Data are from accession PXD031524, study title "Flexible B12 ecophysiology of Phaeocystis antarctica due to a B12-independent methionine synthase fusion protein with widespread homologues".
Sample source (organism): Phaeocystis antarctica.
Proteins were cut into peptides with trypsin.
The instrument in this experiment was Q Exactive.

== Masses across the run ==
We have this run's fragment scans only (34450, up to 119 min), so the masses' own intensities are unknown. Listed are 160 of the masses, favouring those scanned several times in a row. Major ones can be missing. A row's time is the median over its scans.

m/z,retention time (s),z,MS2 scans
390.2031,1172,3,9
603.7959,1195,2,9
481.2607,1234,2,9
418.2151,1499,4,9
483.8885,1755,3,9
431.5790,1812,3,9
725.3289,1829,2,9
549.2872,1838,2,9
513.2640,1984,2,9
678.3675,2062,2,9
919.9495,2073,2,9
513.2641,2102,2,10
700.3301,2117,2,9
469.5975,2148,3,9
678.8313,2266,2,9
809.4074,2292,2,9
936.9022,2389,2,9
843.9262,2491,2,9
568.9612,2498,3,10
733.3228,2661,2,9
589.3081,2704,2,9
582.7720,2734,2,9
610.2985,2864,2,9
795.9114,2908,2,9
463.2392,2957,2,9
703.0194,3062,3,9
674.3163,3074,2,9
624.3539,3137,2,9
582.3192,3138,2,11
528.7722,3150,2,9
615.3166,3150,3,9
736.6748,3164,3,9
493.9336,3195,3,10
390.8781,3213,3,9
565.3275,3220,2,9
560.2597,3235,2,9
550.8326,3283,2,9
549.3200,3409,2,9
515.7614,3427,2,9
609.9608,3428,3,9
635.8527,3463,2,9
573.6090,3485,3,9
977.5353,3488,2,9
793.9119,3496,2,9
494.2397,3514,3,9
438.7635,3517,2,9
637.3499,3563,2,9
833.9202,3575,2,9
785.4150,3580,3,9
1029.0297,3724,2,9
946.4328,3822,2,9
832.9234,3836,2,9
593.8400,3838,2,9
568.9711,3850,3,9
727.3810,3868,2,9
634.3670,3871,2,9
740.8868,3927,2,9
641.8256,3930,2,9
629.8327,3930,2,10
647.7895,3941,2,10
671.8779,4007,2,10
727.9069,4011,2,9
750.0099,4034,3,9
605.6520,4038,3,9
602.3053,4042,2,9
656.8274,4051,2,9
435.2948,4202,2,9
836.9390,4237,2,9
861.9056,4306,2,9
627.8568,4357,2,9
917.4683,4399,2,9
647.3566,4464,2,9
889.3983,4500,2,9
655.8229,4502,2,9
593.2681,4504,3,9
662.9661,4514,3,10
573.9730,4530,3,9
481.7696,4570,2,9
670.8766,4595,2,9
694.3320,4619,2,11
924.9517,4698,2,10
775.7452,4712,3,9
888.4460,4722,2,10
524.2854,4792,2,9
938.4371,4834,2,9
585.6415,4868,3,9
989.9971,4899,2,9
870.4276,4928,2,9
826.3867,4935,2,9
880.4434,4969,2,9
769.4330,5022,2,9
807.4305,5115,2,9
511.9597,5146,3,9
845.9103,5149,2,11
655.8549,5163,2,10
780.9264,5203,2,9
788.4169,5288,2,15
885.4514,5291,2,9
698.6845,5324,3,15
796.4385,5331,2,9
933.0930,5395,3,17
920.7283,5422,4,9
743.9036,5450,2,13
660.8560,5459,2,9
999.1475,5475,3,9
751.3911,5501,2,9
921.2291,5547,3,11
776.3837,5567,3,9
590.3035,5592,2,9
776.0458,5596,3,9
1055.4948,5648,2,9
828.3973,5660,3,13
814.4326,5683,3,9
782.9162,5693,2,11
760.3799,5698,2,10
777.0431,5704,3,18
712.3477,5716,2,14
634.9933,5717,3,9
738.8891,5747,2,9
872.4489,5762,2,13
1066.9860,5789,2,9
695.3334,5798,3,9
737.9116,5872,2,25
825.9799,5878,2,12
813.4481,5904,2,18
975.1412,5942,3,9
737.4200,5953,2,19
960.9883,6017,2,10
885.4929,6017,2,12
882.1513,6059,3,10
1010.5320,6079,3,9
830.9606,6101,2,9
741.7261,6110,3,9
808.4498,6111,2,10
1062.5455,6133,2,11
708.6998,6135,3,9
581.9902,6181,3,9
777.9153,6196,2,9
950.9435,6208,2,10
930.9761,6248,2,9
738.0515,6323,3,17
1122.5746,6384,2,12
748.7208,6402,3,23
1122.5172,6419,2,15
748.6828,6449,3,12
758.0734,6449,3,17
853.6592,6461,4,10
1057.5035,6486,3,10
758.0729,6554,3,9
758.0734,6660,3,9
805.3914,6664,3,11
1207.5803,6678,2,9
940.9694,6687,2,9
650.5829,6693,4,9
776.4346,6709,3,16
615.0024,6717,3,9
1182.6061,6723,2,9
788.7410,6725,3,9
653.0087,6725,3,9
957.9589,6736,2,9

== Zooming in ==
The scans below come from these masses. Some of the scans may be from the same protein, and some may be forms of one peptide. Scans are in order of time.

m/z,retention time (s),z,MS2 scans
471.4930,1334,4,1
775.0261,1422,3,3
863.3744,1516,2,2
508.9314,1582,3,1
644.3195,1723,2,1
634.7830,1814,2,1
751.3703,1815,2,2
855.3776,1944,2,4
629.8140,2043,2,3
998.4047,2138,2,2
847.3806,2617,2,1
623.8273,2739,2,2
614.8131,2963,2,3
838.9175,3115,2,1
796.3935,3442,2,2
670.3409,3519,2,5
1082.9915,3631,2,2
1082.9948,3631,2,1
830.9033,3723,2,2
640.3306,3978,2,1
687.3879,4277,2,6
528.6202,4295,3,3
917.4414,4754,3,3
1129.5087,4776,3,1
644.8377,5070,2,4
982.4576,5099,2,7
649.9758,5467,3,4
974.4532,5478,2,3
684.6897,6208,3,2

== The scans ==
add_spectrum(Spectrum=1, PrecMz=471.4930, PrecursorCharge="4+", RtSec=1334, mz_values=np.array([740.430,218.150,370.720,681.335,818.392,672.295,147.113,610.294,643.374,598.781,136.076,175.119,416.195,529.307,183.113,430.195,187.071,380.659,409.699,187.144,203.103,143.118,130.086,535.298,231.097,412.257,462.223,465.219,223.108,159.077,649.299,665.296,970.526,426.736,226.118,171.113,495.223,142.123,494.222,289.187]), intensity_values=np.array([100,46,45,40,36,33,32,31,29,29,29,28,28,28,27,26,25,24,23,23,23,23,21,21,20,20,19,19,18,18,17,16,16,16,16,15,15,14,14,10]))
First choice: NKDGAADAAVTEPPKAEAK
P(correct): 90%
Marked peaks: 130.086 [y1-NH3]; 147.113 [y1]; 218.150 [y2]; 226.118 [b2-NH3]; 370.720 [y7 2+]; 535.298 [y10 2+]; 643.374 [y6]; 672.295 [b7]; 740.430 [y7]; 970.526 [y9]

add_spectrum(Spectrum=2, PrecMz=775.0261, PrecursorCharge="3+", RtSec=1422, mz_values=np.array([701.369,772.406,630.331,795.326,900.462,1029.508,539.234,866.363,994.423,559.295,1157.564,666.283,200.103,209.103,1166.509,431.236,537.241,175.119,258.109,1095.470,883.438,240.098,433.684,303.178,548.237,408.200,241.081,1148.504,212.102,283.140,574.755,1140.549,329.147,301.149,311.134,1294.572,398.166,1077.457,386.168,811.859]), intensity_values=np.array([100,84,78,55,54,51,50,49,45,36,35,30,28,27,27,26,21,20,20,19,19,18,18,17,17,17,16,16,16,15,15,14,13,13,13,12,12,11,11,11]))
First choice: HAAQEEEAQTAQEQAAAQQQR
P(correct): 99%
Marked peaks: 175.119 [y1]; 200.103 [int(AQ)]; 209.103 [b2]; 240.098 [int(QE-H2O)]; 258.109 [int(QE)]; 283.140 [int(AQT-H2O)]; 301.149 [int(AQT)]; 303.178 [y2]; 311.134 [int(AQE-H2O)]; 329.147 [int(AQE)]; 386.168 [int(QEQ)]; 398.166 [b7 2+]; 408.200 [b4]; 431.236 [y3]; 433.684 [b8 2+]; 537.241 [b5]; 539.234 [b10-H2O 2+]; 548.237 [b10 2+]; 559.295 [y4]; 574.755 [b11-H2O 2+]; 630.331 [y5]; 666.283 [b6]; 701.369 [y6]; 772.406 [y7]; 795.326 [b7]; 811.859 [b15 2+]; 866.363 [b8]; 883.438 [y8-NH3]; 900.462 [y8]; 994.423 [b9]; 1029.508 [y9]; 1077.457 [b10-H2O]; 1095.470 [b10]; 1140.549 [y10-NH3]; 1148.504 [b11-H2O]; 1157.564 [y10]; 1166.509 [b11]; 1294.572 [b12]

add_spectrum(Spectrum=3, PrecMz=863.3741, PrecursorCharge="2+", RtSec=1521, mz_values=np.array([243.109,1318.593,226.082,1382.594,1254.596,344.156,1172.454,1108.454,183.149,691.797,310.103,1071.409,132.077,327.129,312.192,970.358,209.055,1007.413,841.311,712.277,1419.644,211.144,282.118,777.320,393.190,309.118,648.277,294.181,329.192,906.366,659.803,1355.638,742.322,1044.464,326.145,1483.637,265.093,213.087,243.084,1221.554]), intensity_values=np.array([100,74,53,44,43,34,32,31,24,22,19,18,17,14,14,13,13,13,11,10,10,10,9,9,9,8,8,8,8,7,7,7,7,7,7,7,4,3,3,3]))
First choice: NQTPITTEEGM[Oxidation]DM[Oxidation]AR
P(correct): 99%
Marked peaks: 183.149 [int(PI-CO)]; 211.144 [int(PI)]; 226.082 [b2-NH3]; 243.109 [b2]; 294.181 [int(TPI-H2O)]; 312.192 [int(TPI)]; 326.145 [b3-H2O]; 327.129 [b3-NH3]; 329.192 [y3-CH4SO]; 344.156 [b3]; 393.190 [y3]; 648.277 [y6-CH4SO]; 659.803 [y12-CH4SO 2+]; 691.797 [y12 2+]; 712.277 [y6]; 742.322 [y13 2+]; 777.320 [y7-CH4SO]; 841.311 [y7]; 906.366 [y8-CH4SO]; 970.358 [y8]; 1007.413 [y9-CH4SO]; 1071.409 [y9]; 1108.454 [y10-CH4SO]; 1172.454 [y10]; 1318.593 [y12-CH4SO]; 1382.594 [y12]; 1419.644 [y13-CH4SO]; 1483.637 [y13]

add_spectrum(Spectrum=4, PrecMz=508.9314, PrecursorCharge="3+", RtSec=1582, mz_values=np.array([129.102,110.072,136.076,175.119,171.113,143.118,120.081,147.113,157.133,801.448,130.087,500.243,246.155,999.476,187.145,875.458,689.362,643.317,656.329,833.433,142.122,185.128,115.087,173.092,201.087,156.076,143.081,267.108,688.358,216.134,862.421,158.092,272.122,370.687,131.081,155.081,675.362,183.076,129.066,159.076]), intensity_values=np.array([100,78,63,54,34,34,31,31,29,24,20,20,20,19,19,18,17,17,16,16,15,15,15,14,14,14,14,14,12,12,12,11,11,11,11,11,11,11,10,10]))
First choice: no confident match

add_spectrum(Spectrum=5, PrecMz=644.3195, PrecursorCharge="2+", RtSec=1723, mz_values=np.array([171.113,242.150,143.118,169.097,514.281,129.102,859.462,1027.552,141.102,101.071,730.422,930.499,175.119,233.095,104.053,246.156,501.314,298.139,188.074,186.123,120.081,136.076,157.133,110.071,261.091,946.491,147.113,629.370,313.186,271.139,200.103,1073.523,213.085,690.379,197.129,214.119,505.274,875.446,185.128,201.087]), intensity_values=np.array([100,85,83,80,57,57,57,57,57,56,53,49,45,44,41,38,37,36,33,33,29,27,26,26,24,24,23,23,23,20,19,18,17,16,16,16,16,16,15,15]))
First choice: MEPAETQAAIAR
P(correct): 99%
Marked peaks: 101.071 [Imm-Q]; 104.053 [Imm-M]; 175.119 [y1]; 233.095 [a2]; 246.156 [y2]; 261.091 [b2]; 271.139 [int(QAA)]; 298.139 [int(EPA)]; 501.314 [y5]; 505.274 [y10-H2O 2+]; 514.281 [y10 2+]; 629.370 [y6]; 730.422 [y7]; 859.462 [y8]; 930.499 [y9]; 1027.552 [y10]

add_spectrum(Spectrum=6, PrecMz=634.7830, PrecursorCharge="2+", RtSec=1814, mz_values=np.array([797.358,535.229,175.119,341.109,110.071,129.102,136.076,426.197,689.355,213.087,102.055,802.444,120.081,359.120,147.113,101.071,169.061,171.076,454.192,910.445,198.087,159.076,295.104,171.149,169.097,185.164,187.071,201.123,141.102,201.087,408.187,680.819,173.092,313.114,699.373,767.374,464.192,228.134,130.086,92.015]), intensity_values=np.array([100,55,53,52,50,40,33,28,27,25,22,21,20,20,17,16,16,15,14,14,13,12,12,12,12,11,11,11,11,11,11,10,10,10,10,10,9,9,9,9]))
First choice: EGGDIYVAC[Carbamidomethyl]ER
P(correct): 99%
Marked peaks: 102.055 [a1]; 136.076 [Imm-Y]; 159.076 [a2]; 169.061 [b2-H2O]; 175.119 [y1]; 187.071 [b2]; 341.109 [b4-H2O]; 359.120 [b4]; 454.192 [b5-H2O]; 464.192 [y3]; 535.229 [y4]; 797.358 [y6]; 910.445 [y7]

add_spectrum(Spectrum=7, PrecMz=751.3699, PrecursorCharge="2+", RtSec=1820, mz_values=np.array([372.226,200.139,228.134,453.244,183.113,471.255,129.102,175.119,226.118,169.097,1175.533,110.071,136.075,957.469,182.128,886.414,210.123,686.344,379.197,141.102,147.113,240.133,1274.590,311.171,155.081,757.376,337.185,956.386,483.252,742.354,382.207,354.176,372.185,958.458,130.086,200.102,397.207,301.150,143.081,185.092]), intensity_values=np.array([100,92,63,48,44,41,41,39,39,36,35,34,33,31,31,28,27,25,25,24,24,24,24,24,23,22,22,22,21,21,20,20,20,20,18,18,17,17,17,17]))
First choice: QVVSMAEAGGAEPQK
P(correct): 99%
Marked peaks: 129.102 [y1-H2O]; 130.086 [y1-NH3]; 147.113 [y1]; 200.139 [a2]; 210.123 [b2-H2O]; 226.118 [int(PQ)]; 228.134 [b2]; 372.226 [y3]; 379.197 [y8 2+]; 397.207 [b4-NH3]; 483.252 [y4-H2O]; 686.344 [y7]; 742.354 [parent-H2O 2+]; 757.376 [y8]; 886.414 [y9]; 957.469 [y10]; 1175.533 [y12]; 1274.590 [y13]

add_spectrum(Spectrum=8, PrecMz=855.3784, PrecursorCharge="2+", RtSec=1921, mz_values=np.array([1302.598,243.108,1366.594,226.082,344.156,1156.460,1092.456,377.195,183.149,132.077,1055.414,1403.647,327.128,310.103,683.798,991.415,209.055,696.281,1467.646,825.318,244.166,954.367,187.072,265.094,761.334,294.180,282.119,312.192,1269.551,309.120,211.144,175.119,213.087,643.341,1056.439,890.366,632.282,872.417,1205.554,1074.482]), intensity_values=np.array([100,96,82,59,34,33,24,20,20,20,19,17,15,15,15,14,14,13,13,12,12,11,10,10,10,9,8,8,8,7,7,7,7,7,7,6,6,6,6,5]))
Compared with scan 3, this peptide measures about 15.99 Da lighter. The peaks in common include scan 3's b2 and b3. Shifted by that mass: scan 3's y3 to 377.195, y6 to 696.281, y7 to 825.318, y8 to 954.367, y9 to 1055.414.
First choice: NQTPITTEEGM[Oxidation]DMAR
P(correct): 95%
Marked peaks: 175.119 [y1]; 183.149 [int(PI-CO)]; 187.072 [int(EG)]; 211.144 [int(PI)]; 226.082 [b2-NH3]; 243.108 [b2]; 294.180 [int(TPI-H2O)]; 312.192 [int(TPI)]; 327.128 [b3-NH3]; 344.156 [b3]; 377.195 [y3]; 632.282 [y6-CH4SO]; 683.798 [y12 2+]; 696.281 [y6]; 825.318 [y7]; 890.366 [y8-CH4SO]; 954.367 [y8]; 991.415 [y9-CH4SO]; 1055.414 [y9]; 1092.456 [y10-CH4SO]; 1156.460 [y10]; 1205.554 [y11-CH4SO]; 1269.551 [y11]; 1302.598 [y12-CH4SO]; 1366.594 [y12]; 1403.647 [y13-CH4SO]; 1467.646 [y13]

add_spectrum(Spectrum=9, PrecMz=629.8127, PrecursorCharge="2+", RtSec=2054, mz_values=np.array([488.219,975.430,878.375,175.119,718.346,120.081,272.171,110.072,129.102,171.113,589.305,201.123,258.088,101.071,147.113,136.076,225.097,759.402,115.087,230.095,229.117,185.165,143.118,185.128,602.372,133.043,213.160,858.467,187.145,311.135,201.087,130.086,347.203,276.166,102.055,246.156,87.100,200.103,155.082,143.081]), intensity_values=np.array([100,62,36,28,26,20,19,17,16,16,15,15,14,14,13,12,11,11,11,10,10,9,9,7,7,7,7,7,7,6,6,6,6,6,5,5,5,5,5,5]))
First choice: LGLPC[Carbamidomethyl]ENQATR
P(correct): 99%
Marked peaks: 101.071 [Imm-Q]; 102.055 [Imm-E]; 133.043 [Imm-C(cam)]; 143.118 [a2]; 171.113 [b2]; 175.119 [y1]; 200.103 [int(QA)]; 276.166 [y2]; 347.203 [y3]; 488.219 [y8 2+]; 589.305 [y5]; 718.346 [y6]; 878.375 [y7]; 975.430 [y8]

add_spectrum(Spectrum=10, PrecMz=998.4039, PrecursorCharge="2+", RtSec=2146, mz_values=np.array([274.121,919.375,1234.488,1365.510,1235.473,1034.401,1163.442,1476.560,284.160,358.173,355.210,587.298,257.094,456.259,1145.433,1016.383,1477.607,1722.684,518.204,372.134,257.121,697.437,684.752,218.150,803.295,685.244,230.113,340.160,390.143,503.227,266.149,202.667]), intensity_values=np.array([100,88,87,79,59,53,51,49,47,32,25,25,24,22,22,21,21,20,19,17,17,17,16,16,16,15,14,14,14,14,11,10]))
First choice: IC[Carbamidomethyl]TQQMAEDGC[Carbamidomethyl]DMTHAK
P(correct): 99%
Marked peaks: 218.150 [y2]; 230.113 [int(TQ)]; 274.121 [b2]; 340.160 [int(TQQ-H2O)]; 355.210 [y3]; 358.173 [int(TQQ)]; 372.134 [int(C[Carbamidomethyl]TQ-H2O)]; 390.143 [int(C[Carbamidomethyl]TQ)]; 456.259 [y4]; 503.227 [b4]; 518.204 [int(C[Carbamidomethyl]TQQ)]; 587.298 [y5]; 919.375 [y8]; 1016.383 [y9-H2O]; 1034.401 [y9]; 1145.433 [y10-H2O]; 1163.442 [y10]; 1234.488 [y11]; 1365.510 [y12]; 1476.560 [y13-NH3]; 1722.684 [y15]

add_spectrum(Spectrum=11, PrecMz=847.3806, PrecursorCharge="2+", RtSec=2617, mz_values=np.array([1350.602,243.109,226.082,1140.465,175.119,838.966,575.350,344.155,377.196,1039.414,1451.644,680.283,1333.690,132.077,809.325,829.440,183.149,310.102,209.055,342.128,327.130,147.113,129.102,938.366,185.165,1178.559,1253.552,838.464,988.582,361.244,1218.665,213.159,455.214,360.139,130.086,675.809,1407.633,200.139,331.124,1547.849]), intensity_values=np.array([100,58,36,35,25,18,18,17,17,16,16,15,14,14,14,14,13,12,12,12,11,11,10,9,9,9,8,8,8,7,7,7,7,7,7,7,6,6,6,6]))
Against scan 8, this peptide measures about 16.00 Da lighter. Shared peaks include that scan's b2, b3, y1 and y3. Moved by the same mass: that scan's y6 to 680.283, y7 to 809.325, y8 to 938.366, y9 to 1039.414, y10 to 1140.465.
First choice: NQTPITTEEGMDMAR
P(correct): 99%
Marked peaks: 175.119 [y1]; 226.082 [b2-NH3]; 243.109 [b2]; 327.130 [b3-NH3]; 342.128 [int(TEE-H2O)]; 344.155 [b3]; 360.139 [int(TEE)]; 377.196 [y3]; 675.809 [y12 2+]; 680.283 [y6]; 809.325 [y7]; 938.366 [y8]; 1039.414 [y9]; 1140.465 [y10]; 1253.552 [y11]; 1350.602 [y12]; 1451.644 [y13]

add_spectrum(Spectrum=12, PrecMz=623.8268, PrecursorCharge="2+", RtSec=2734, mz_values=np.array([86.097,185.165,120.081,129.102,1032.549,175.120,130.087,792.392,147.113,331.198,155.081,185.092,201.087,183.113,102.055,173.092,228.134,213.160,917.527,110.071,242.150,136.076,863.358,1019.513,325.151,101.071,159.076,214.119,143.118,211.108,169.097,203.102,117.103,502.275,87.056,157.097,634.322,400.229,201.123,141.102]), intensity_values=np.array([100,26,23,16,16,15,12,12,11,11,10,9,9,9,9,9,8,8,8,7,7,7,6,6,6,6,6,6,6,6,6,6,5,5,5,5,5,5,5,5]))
First choice: LNGGLGTGMGLEK
P(correct): 90%
Marked peaks: 86.097 [Imm-L/I]; 87.056 [Imm-N]; 102.055 [Imm-E]; 129.102 [y1-H2O]; 130.087 [y1-NH3]; 147.113 [y1]; 211.108 [b2-NH3]; 228.134 [b2]; 325.151 [b4-NH3]; 634.322 [y6]; 792.392 [y8]; 1019.513 [y11]

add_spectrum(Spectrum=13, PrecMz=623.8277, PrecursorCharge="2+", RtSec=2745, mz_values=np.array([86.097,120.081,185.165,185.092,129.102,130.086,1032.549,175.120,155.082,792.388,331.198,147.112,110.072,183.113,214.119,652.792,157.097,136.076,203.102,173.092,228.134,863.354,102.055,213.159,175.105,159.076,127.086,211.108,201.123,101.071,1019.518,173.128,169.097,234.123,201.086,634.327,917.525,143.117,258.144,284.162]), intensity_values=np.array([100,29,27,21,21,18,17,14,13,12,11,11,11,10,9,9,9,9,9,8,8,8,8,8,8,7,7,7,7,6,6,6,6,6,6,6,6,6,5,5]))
The same precursor as scan 12 and at about the same time. Recurring here: scan 12's b2, y1, y6, y8 and y11.
First choice: LNGGLGTGMGLEK
P(correct): 90%
Marked peaks: 86.097 [Imm-L/I]; 102.055 [Imm-E]; 129.102 [y1-H2O]; 130.086 [y1-NH3]; 147.112 [y1]; 211.108 [b2-NH3]; 228.134 [b2]; 258.144 [y2-H2O]; 634.327 [y6]; 792.388 [y8]; 1019.518 [y11]

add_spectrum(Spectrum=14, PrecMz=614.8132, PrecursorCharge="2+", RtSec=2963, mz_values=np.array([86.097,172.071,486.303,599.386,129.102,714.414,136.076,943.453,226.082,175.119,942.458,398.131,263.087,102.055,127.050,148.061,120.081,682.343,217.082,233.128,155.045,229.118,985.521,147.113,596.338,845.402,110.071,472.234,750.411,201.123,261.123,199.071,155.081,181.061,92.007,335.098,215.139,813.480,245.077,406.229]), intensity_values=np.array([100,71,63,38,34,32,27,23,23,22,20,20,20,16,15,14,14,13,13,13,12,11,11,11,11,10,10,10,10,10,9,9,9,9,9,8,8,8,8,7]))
First choice: ENGDVDIPTLR
P(correct): 99%
Marked peaks: 86.097 [Imm-L/I]; 102.055 [a1]; 175.119 [y1]; 201.123 [int(DI-CO)]; 215.139 [int(TL)]; 226.082 [b2-H2O]; 229.118 [int(DI)]; 398.131 [b4-H2O]; 486.303 [y4]; 599.386 [y5]; 714.414 [y6]; 813.480 [y7]; 985.521 [y9]
Likely also present: GNIPYFETSAK [z=2] - 147.113 [y1]; 172.071 [b2]; 406.229 [y4]; 682.343 [y6]; 845.402 [y7]; 942.458 [y8]

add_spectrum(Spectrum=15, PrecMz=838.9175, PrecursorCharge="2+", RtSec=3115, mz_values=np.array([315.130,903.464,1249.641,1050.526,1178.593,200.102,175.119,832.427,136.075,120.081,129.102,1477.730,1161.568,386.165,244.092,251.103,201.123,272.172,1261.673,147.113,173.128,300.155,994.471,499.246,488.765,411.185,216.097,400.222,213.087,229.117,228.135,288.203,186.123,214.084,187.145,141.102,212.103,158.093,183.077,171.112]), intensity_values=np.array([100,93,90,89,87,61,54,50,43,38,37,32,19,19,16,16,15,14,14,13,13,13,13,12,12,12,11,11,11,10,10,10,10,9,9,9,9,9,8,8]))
First choice: AQDIAQFASQQATAAR
P(correct): 90%
Marked peaks: 120.081 [Imm-F]; 158.093 [y1-NH3]; 175.119 [y1]; 183.077 [b2-NH3]; 200.102 [b2]; 201.123 [int(DI-CO)]; 216.097 [int(SQ)]; 229.117 [int(DI)]; 244.092 [int(QD)]; 300.155 [int(DIA)]; 315.130 [b3]; 411.185 [b4-NH3]; 499.246 [b5]; 832.427 [y8]; 903.464 [y9]; 1050.526 [y10]; 1161.568 [y11-NH3]; 1178.593 [y11]; 1249.641 [y12]; 1477.730 [y14]

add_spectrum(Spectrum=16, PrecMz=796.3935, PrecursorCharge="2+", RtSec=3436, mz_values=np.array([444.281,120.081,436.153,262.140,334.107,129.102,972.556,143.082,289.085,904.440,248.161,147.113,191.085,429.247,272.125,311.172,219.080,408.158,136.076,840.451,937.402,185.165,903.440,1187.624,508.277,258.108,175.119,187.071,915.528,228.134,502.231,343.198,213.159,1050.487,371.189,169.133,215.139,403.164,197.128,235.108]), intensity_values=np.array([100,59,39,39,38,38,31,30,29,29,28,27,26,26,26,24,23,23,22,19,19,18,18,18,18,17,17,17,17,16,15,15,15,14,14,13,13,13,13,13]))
First choice: SMDASQGPNFLPVTK
P(correct): 99%
Marked peaks: 120.081 [Imm-F]; 129.102 [y1-H2O]; 147.113 [y1]; 191.085 [a2]; 219.080 [b2]; 248.161 [y2]; 334.107 [b3]; 444.281 [y4]; 915.528 [y8]; 972.556 [y9]

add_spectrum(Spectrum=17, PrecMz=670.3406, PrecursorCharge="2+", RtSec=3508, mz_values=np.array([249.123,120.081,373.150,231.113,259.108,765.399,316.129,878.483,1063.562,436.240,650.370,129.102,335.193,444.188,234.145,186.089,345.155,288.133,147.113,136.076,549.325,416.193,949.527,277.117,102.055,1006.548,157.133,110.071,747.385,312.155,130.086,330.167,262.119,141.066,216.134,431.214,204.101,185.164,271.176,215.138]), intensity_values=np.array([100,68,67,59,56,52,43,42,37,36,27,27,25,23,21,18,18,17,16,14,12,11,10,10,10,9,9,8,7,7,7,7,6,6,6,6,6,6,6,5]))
First choice: EFGGALDTLTTSK
P(correct): 99%
Marked peaks: 102.055 [a1]; 120.081 [Imm-F]; 129.102 [y1-H2O]; 130.086 [y1-NH3]; 147.113 [y1]; 186.089 [int(GGA)]; 215.138 [int(TL)]; 216.134 [y2-H2O]; 234.145 [y2]; 249.123 [a2]; 259.108 [b2-H2O]; 262.119 [int(FGG)]; 277.117 [b2]; 312.155 [int(LDT-H2O)]; 316.129 [b3-H2O]; 330.167 [int(LDT)]; 335.193 [y3]; 373.150 [b4-H2O]; 431.214 [int(DTLT)]; 436.240 [y4]; 444.188 [b5-H2O]; 549.325 [y5]; 650.370 [y6]; 747.385 [y7-H2O]; 765.399 [y7]; 878.483 [y8]; 949.527 [y9]; 1006.548 [y10]; 1063.562 [y11]

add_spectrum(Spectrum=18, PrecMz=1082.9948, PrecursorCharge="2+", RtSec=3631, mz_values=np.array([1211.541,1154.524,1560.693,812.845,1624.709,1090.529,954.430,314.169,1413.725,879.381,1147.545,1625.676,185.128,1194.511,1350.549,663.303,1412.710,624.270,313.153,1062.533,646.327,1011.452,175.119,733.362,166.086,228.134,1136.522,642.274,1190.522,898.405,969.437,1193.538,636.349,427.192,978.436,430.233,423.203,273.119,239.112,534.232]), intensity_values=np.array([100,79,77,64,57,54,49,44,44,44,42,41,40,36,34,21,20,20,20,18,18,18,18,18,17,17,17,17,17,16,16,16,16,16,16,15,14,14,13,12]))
First choice: HTGPGTLSM[Oxidation]ANAGPGTNGSQFF
P(correct): 90%
Marked peaks: 166.086 [y1]; 239.112 [b2]; 273.119 [int(GTN)]; 313.153 [y2]; 423.203 [y3-H2O]; 427.192 [int(PGTNG)]; 646.327 [b7-H2O]; 733.362 [b8-H2O]; 898.405 [b9]; 954.430 [y9]; 969.437 [b10]; 1011.452 [y10]; 1090.529 [b12-CH4SO]; 1136.522 [b12-H2O]; 1147.545 [b13-CH4SO]; 1154.524 [b12]; 1193.538 [b13-H2O]; 1194.511 [b13-NH3]; 1211.541 [b13]

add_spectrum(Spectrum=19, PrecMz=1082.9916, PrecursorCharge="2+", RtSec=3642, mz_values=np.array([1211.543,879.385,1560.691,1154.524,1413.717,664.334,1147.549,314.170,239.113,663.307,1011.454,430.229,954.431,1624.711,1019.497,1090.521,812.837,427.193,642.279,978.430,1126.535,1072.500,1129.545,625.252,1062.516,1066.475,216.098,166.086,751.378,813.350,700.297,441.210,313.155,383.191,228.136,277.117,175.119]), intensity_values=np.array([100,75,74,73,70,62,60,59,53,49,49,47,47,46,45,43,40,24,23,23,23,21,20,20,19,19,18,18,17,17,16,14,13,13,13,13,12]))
The same precursor as scan 18 and at about the same time. Recurring here: that scan's b2, b12, b13, y1, y2, y9 and y10.
First choice: HTGPGTLSM[Oxidation]ANAGPGTNGSQFF
P(correct): 90%
Marked peaks: 166.086 [y1]; 239.113 [b2]; 313.155 [y2]; 427.193 [int(PGTNG)]; 441.210 [y3]; 664.334 [b7]; 751.378 [b8]; 954.431 [y9]; 1011.454 [y10]; 1066.475 [b11-NH3]; 1090.521 [b12-CH4SO]; 1126.535 [a12]; 1147.549 [b13-CH4SO]; 1154.524 [b12]; 1211.543 [b13]

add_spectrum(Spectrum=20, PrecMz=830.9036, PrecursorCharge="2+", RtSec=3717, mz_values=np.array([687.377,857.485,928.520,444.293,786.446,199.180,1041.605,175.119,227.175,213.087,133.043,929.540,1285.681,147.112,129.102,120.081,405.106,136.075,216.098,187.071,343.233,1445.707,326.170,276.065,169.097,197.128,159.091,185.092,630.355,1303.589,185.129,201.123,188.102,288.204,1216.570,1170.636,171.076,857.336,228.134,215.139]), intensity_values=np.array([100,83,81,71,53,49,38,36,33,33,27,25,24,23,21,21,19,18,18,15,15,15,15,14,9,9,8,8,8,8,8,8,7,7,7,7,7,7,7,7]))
First choice: NTC[Carbamidomethyl]DELAAVGADGVIR
P(correct): 99%
Marked peaks: 133.043 [Imm-C(cam)]; 175.119 [y1]; 185.129 [int(LA)]; 187.071 [int(AD)]; 188.102 [a2]; 216.098 [b2]; 228.134 [int(AVG)]; 276.065 [int(C[Carbamidomethyl]D)]; 288.204 [y2]; 405.106 [int(C[Carbamidomethyl]DE)]; 444.293 [y4]; 630.355 [y6]; 687.377 [y7]; 786.446 [y8]; 857.485 [y9]; 928.520 [y10]; 1041.605 [y11]; 1285.681 [y13]; 1445.707 [y14]

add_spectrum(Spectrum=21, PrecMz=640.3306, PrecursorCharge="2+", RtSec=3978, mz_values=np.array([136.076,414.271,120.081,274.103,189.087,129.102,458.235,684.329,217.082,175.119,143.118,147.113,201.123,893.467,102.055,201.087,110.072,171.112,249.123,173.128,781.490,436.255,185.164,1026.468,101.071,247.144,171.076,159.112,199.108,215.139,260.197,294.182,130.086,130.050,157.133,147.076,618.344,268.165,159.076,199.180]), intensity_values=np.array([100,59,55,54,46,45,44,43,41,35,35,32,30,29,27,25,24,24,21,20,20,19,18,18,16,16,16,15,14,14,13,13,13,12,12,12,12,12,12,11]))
First choice: SEGLSDAAIAAFK
P(correct): 99%
Marked peaks: 102.055 [Imm-E]; 120.081 [Imm-F]; 129.102 [y1-H2O]; 130.086 [y1-NH3]; 147.113 [y1]; 189.087 [a2]; 217.082 [b2]; 274.103 [b3]; 294.182 [y2]; 436.255 [y4]; 893.467 [y9]

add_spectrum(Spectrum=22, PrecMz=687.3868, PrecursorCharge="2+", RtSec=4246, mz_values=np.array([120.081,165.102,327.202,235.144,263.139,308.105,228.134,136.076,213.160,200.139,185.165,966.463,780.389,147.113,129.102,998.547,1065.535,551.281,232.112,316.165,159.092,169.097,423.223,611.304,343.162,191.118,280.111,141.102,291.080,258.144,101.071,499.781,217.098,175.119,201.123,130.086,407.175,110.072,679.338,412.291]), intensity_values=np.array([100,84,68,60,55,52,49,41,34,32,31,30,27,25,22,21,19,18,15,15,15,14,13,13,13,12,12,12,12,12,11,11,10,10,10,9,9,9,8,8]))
First choice: YVIPAEEALLQK
P(correct): 90%
Marked peaks: 101.071 [Imm-Q]; 129.102 [y1-H2O]; 130.086 [y1-NH3]; 136.076 [Imm-Y]; 147.113 [y1]; 235.144 [a2]; 258.144 [y2-NH3]; 263.139 [b2]; 499.781 [y9 2+]; 611.304 [int(PAEEAL)]; 998.547 [y9]
Likely also present: FC[Carbamidomethyl]VWTQGAFEK [z=2] - 308.105 [b2]; 407.175 [b3]; 423.223 [y3]; 551.281 [y5]; 679.338 [y6]; 780.389 [y7]; 966.463 [y8]; 1065.535 [y9]

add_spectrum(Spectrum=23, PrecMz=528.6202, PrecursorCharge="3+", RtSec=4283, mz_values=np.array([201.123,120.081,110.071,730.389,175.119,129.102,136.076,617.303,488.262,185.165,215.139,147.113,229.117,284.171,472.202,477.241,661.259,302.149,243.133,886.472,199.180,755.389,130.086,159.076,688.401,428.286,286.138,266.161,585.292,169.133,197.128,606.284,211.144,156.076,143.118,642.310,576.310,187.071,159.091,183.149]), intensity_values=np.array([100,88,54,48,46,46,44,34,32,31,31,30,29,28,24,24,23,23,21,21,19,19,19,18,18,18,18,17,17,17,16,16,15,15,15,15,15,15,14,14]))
First choice: IPSTGELGVLEGFHK
P(correct): 99%
Marked peaks: 110.071 [Imm-H]; 120.081 [Imm-F]; 129.102 [y1-H2O]; 130.086 [y1-NH3]; 147.113 [y1]; 183.149 [a2]; 211.144 [b2]; 266.161 [y2-H2O]; 284.171 [y2]; 286.138 [int(PST)]; 472.202 [int(PSTGE)]; 488.262 [y4]; 585.292 [b6]; 617.303 [y5]; 730.389 [y6]; 755.389 [b8]; 886.472 [y8]

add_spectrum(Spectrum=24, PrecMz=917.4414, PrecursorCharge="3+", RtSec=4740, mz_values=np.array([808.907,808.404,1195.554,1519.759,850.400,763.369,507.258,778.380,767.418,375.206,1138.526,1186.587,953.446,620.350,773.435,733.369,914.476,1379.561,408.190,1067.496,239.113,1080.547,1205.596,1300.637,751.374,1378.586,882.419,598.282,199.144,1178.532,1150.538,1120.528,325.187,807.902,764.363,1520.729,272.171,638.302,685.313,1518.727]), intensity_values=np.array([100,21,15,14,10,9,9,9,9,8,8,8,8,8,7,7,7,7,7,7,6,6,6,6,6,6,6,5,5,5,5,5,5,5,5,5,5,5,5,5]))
First choice: HTGPGTLSMANAGPGTNGSQFFLC[Carbamidomethyl]TVK
P(correct): 99%
Marked peaks: 239.113 [b2]; 375.206 [y6-H2O 2+]; 507.258 [y4]; 598.282 [b13 2+]; 620.350 [y5]; 638.302 [b14-NH3 2+]; 733.369 [b8-H2O]; 751.374 [b8]; 767.418 [y6]; 778.380 [y14 2+]; 882.419 [b9]; 914.476 [y7]; 953.446 [b10]; 1067.496 [b11]; 1120.528 [b12-H2O]; 1138.526 [b12]; 1178.532 [b13-NH3]; 1186.587 [y10]; 1195.554 [b13]; 1300.637 [y11]

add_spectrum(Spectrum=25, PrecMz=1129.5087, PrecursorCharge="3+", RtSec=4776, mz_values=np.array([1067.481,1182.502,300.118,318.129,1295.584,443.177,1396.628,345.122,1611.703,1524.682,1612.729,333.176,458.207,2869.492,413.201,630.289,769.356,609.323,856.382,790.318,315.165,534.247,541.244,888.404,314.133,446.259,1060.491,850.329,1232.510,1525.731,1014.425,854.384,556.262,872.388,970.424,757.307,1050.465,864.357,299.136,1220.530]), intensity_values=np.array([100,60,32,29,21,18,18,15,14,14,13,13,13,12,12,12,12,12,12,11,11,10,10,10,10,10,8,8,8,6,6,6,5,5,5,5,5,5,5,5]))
First choice: TDTLPSC[Carbamidomethyl]ITAC[Carbamidomethyl]PTDELSGATIDPNSC[Carbamidomethyl]YIEGK
P(correct): 99%
Marked peaks: 299.136 [int(PNS)]; 300.118 [b3-H2O]; 314.133 [int(PTD)]; 315.165 [y3-H2O]; 318.129 [b3]; 333.176 [y3]; 345.122 [int(PSC[Carbamidomethyl])]; 413.201 [b4-H2O]; 443.177 [int(PTDE)]; 446.259 [y4]; 458.207 [int(LPSC[Carbamidomethyl])]; 534.247 [y9 2+]; 556.262 [int(PTDEL)]; 609.323 [y5]; 630.289 [int(PSC[Carbamidomethyl]ITA)]; 757.307 [b7-H2O]; 769.356 [y6]; 854.384 [y16-NH3 2+]; 856.382 [y7]; 888.404 [b8]; 970.424 [y8]; 1050.465 [y9-NH3]; 1060.491 [b10]; 1067.481 [y9]; 1182.502 [y10]; 1220.530 [b11]; 1295.584 [y11]; 1396.628 [y12]; 1524.682 [y14]; 1611.703 [y15]

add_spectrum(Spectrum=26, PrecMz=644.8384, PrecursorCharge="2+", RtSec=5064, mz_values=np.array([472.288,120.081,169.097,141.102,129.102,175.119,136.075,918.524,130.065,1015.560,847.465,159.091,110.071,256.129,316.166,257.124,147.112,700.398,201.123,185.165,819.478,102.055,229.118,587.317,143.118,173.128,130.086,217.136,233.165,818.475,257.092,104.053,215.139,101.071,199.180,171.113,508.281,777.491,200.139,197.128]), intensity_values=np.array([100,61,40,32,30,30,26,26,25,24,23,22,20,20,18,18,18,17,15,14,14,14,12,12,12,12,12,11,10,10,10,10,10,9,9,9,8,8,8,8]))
First choice: WSPAFLDPSLR
P(correct): 99%
Marked peaks: 120.081 [Imm-F]; 159.091 [Imm-W]; 175.119 [y1]; 256.129 [int(SPA)]; 316.166 [int(PAF)]; 472.288 [y4]; 508.281 [y9 2+]; 587.317 [y5]; 700.398 [y6]; 847.465 [y7]; 1015.560 [y9]

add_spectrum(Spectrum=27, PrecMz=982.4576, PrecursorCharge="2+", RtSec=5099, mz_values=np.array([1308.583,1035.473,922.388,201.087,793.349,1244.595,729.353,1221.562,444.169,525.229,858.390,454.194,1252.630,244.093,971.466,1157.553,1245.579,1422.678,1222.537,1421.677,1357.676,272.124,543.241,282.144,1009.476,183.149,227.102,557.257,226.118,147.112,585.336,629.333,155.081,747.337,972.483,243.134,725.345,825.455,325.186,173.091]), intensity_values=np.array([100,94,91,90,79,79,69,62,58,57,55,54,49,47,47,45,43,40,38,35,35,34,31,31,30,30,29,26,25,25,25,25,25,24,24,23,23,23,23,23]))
First choice: EAVDGALSWLEGNQM[Oxidation]AEK
P(correct): 90%
Marked peaks: 147.112 [y1]; 173.091 [a2]; 201.087 [b2]; 243.134 [int(LE)]; 244.093 [int(DGA)]; 272.124 [int(VDG)]; 282.144 [b3-H2O]; 454.194 [b5-H2O]; 525.229 [b6-H2O]; 543.241 [b6]; 725.345 [b8-H2O]; 729.353 [y7-CH4SO]; 793.349 [y7]; 858.390 [y8-CH4SO]; 922.388 [y8]; 1035.473 [y9]; 1157.553 [y10-CH4SO]; 1221.562 [y10]; 1244.595 [y11-CH4SO]; 1308.583 [y11]; 1357.676 [y12-CH4SO]; 1421.677 [y12]; 1422.678 [y12 isotope]

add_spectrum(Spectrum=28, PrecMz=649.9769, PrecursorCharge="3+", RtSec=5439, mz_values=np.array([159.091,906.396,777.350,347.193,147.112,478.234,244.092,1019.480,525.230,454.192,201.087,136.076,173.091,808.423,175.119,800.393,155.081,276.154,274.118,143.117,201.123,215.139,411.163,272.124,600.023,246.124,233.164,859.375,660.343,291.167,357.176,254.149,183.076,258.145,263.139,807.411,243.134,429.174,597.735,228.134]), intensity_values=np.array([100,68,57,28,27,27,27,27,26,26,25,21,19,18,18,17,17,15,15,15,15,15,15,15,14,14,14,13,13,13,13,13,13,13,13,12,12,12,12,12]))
Compared with scan 27, this peptide measures about 15.99 Da lighter. Shared peaks include scan 27's b2 and y1. Shifted by that mass: scan 27's y7 to 777.350, y8 to 906.396, y9 to 1019.480.
First choice: EAVDGALSWLEGNQMAEK
P(correct): 90%
Marked peaks: 147.112 [y1]; 159.091 [Imm-W]; 173.091 [a2]; 183.076 [b2-H2O]; 201.087 [b2]; 201.123 [int(LS)]; 215.139 [int(LE-CO)]; 243.134 [int(LE)]; 244.092 [int(DGA)]; 246.124 [int(SW-CO)]; 258.145 [y2-H2O]; 272.124 [int(VDG)]; 274.118 [int(SW)]; 276.154 [y2]; 347.193 [y3]; 357.176 [int(DGAL)]; 429.174 [int(EGNQ)]; 454.192 [b5-H2O]; 478.234 [y4]; 525.230 [b6-H2O]; 777.350 [y7]; 906.396 [y8]; 1019.480 [y9]

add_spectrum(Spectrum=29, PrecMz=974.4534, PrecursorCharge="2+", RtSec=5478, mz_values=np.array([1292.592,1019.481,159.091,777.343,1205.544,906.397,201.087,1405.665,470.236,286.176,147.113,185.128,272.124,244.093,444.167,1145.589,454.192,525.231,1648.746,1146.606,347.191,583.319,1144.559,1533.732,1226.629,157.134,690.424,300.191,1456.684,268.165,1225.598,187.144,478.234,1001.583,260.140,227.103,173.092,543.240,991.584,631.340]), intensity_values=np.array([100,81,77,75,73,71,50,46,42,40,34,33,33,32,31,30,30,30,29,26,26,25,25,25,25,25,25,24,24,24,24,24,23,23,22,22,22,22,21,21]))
Same neutral mass as scan 28, at another charge. Shared peaks include that scan's b2, y1, y3, y4, y8 and y9.
First choice: EAVDGALSWLEGNQMAEK
P(correct): 90%
Marked peaks: 147.113 [y1]; 157.134 [int(AL-CO)]; 159.091 [Imm-W]; 173.092 [a2]; 185.128 [int(AL)]; 201.087 [b2]; 244.093 [int(DGA)]; 272.124 [int(VDG)]; 347.191 [y3]; 454.192 [b5-H2O]; 478.234 [y4]; 525.231 [b6-H2O]; 543.240 [b6]; 906.397 [y8]; 1019.481 [y9]; 1292.592 [y11]; 1405.665 [y12]; 1533.732 [y14]; 1648.746 [y15]

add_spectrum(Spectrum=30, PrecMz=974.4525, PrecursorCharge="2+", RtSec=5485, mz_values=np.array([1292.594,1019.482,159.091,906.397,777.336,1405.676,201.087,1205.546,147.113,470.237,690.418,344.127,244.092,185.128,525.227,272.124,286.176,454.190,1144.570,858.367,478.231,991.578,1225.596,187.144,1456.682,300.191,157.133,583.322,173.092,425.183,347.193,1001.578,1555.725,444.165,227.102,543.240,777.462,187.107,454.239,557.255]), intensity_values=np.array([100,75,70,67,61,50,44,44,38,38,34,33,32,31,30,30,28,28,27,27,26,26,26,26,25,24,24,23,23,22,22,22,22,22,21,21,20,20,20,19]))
The same precursor as scan 29 and at about the same time. Recurring here: that scan's b6, y1, y3, y4, y8, y9, y11 and y12.
First choice: EAVDGALSWLEGNQMAEK
P(correct): 90%
Marked peaks: 147.113 [y1]; 157.133 [int(AL-CO)]; 159.091 [Imm-W]; 173.092 [a2]; 185.128 [int(AL)]; 201.087 [b2]; 244.092 [int(DGA)]; 272.124 [int(VDG)]; 347.193 [y3]; 454.190 [b5-H2O]; 478.231 [y4]; 525.227 [b6-H2O]; 543.240 [b6]; 906.397 [y8]; 1019.482 [y9]; 1292.594 [y11]; 1405.676 [y12]

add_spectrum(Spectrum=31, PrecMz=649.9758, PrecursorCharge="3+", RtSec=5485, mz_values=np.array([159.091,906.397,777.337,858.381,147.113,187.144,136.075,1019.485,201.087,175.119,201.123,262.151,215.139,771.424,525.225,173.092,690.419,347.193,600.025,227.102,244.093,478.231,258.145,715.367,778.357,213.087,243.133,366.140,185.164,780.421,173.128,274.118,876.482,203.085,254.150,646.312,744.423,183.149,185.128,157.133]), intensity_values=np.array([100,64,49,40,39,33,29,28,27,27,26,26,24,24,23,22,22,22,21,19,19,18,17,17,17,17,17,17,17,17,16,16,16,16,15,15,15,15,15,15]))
The same precursor as scan 28. Recurring here: scan 28's b2, y1, y3, y4, y8 and y9.
First choice: EAVDGALSWLEGNQMAEK
P(correct): 90%
Marked peaks: 147.113 [y1]; 159.091 [Imm-W]; 173.092 [a2]; 201.087 [b2]; 244.093 [int(DGA)]; 258.145 [y2-H2O]; 347.193 [y3]; 478.231 [y4]; 525.225 [b6-H2O]; 906.397 [y8]; 1019.485 [y9]

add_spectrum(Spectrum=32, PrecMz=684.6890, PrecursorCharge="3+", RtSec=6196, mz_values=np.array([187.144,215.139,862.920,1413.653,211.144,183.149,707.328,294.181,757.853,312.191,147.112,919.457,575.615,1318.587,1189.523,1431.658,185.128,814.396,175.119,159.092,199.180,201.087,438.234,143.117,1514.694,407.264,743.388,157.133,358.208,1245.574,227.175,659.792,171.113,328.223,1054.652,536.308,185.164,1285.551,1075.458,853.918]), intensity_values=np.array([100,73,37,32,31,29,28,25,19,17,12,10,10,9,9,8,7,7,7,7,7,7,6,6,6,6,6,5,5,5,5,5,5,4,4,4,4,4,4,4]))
First choice: not identified

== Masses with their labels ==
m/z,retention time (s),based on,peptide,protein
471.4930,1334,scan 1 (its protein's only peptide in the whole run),NKDGAADAAVTEPPKAEAK,Cell growth-regulating nucleolar protein-like winged helix domain-containing protein (A0A7S0HYL0) (rests on one peptide)
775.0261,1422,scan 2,HAAQEEEAQTAQEQAAAQQQR,SAM domain-containing protein (A0A7S0NCY1)
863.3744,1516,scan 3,NQTPITTEEGM[Oxidation]DM[Oxidation]AR,Uncharacterized protein (A0A7S0F3U2)
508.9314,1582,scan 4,unknown,-
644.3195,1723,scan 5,MEPAETQAAIAR,Plastid lipid-associated protein/fibrillin conserved domain-containing protein (A0A7S0HLU9)
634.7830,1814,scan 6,EGGDIYVAC[Carbamidomethyl]ER,GST N-terminal domain-containing protein (A0A7S0HRT5)
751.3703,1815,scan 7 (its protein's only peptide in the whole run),QVVSMAEAGGAEPQK,Uncharacterized protein (A0A7S0I5Z1) (rests on one peptide)
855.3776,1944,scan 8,NQTPITTEEGM[Oxidation]DMAR,Uncharacterized protein (A0A7S0F3U2)
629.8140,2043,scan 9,LGLPC[Carbamidomethyl]ENQATR,Uncharacterized protein (A0A7S0I3G6)
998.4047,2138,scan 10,IC[Carbamidomethyl]TQQMAEDGC[Carbamidomethyl]DMTHAK,Uncharacterized protein (A0A6T7T9G6)
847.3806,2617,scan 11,NQTPITTEEGMDMAR,Uncharacterized protein (A0A7S0F3U2)
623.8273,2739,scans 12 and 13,LNGGLGTGMGLEK,UTP--glucose-1-phosphate uridylyltransferase (A0A7S0EGG7)
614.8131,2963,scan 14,ENGDVDIPTLR,4-hydroxy-tetrahydrodipicolinate synthase (A0A7S0ES80)
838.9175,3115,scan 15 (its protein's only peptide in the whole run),AQDIAQFASQQATAAR,Thioredoxin domain-containing protein (A0A7S0EAR3) (rests on one peptide)
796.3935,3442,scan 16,SMDASQGPNFLPVTK,GST N-terminal domain-containing protein (A0A7S0HRT5)
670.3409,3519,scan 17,EFGGALDTLTTSK,Uncharacterized protein (A0A6T7T9G6)
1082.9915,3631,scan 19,HTGPGTLSM[Oxidation]ANAGPGTNGSQFF,Peptidyl-prolyl cis-trans isomerase (A0A7S0I674)
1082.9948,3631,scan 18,HTGPGTLSM[Oxidation]ANAGPGTNGSQFF,Peptidyl-prolyl cis-trans isomerase (A0A7S0I674)
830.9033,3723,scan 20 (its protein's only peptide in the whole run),NTC[Carbamidomethyl]DELAAVGADGVIR,Uncharacterized protein (A0A7S0NFG9) (rests on one peptide)
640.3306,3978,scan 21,SEGLSDAAIAAFK,UTP--glucose-1-phosphate uridylyltransferase (A0A7S0EGG7)
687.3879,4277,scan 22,YVIPAEEALLQK,GST N-terminal domain-containing protein (A0A7S0HRT5)
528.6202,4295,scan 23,IPSTGELGVLEGFHK,Plastid lipid-associated protein/fibrillin conserved domain-containing protein (A0A7S0HLU9)
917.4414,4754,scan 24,HTGPGTLSMANAGPGTNGSQFFLC[Carbamidomethyl]TVK,Peptidyl-prolyl cis-trans isomerase (A0A7S0I674)
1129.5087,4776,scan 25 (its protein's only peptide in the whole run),TDTLPSC[Carbamidomethyl]ITAC[Carbamidomethyl]PTDELSGATIDPNSC[Carbamidomethyl]YIEGK,Uncharacterized protein (A0A7S0EJ21) (rests on one peptide)
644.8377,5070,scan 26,WSPAFLDPSLR,Plastid lipid-associated protein/fibrillin conserved domain-containing protein (A0A7S0HLU9)
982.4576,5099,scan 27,EAVDGALSWLEGNQM[Oxidation]AEK,Heat shock protein 70 (A0A7S0EID2)
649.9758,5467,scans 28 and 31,EAVDGALSWLEGNQMAEK,Heat shock protein 70 (A0A7S0EID2)
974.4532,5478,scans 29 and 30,EAVDGALSWLEGNQMAEK,Heat shock protein 70 (A0A7S0EID2)
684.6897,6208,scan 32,unknown,-

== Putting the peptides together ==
- Scans 5, 23 and 26: 3 peptides of Plastid lipid-associated protein/fibrillin conserved domain-containing protein (PANT1444_LOCUS8647, A0A7S0HLU9). These scans cover residues 171-185, 204-214 and 229-240 of its 281 residues.
- Scans 6, 16 and 22: 3 peptides of GST N-terminal domain-containing protein (PANT1444_LOCUS16821, A0A7S0HRT5). These scans cover residues 155-169, 217-228 and 396-406 of its 442 residues.
- Scans 10 and 17: 2 peptides of Uncharacterized protein (PANT1444_LOCUS16662, A0A6T7T9G6). These scans cover residues 69-98 of its 101 residues.
- Scans 12, 13 and 21: 2 peptides of UTP--glucose-1-phosphate uridylyltransferase (PANT1444_LOCUS7698, A0A7S0EGG7). These scans cover residues 28-40 and 87-99 of its 478 residues.
- Scans 18, 19 and 24: 2 peptides of Peptidyl-prolyl cis-trans isomerase (PANT1444_LOCUS21811, A0A7S0I674). These scans cover residues 99-125 of its 172 residues.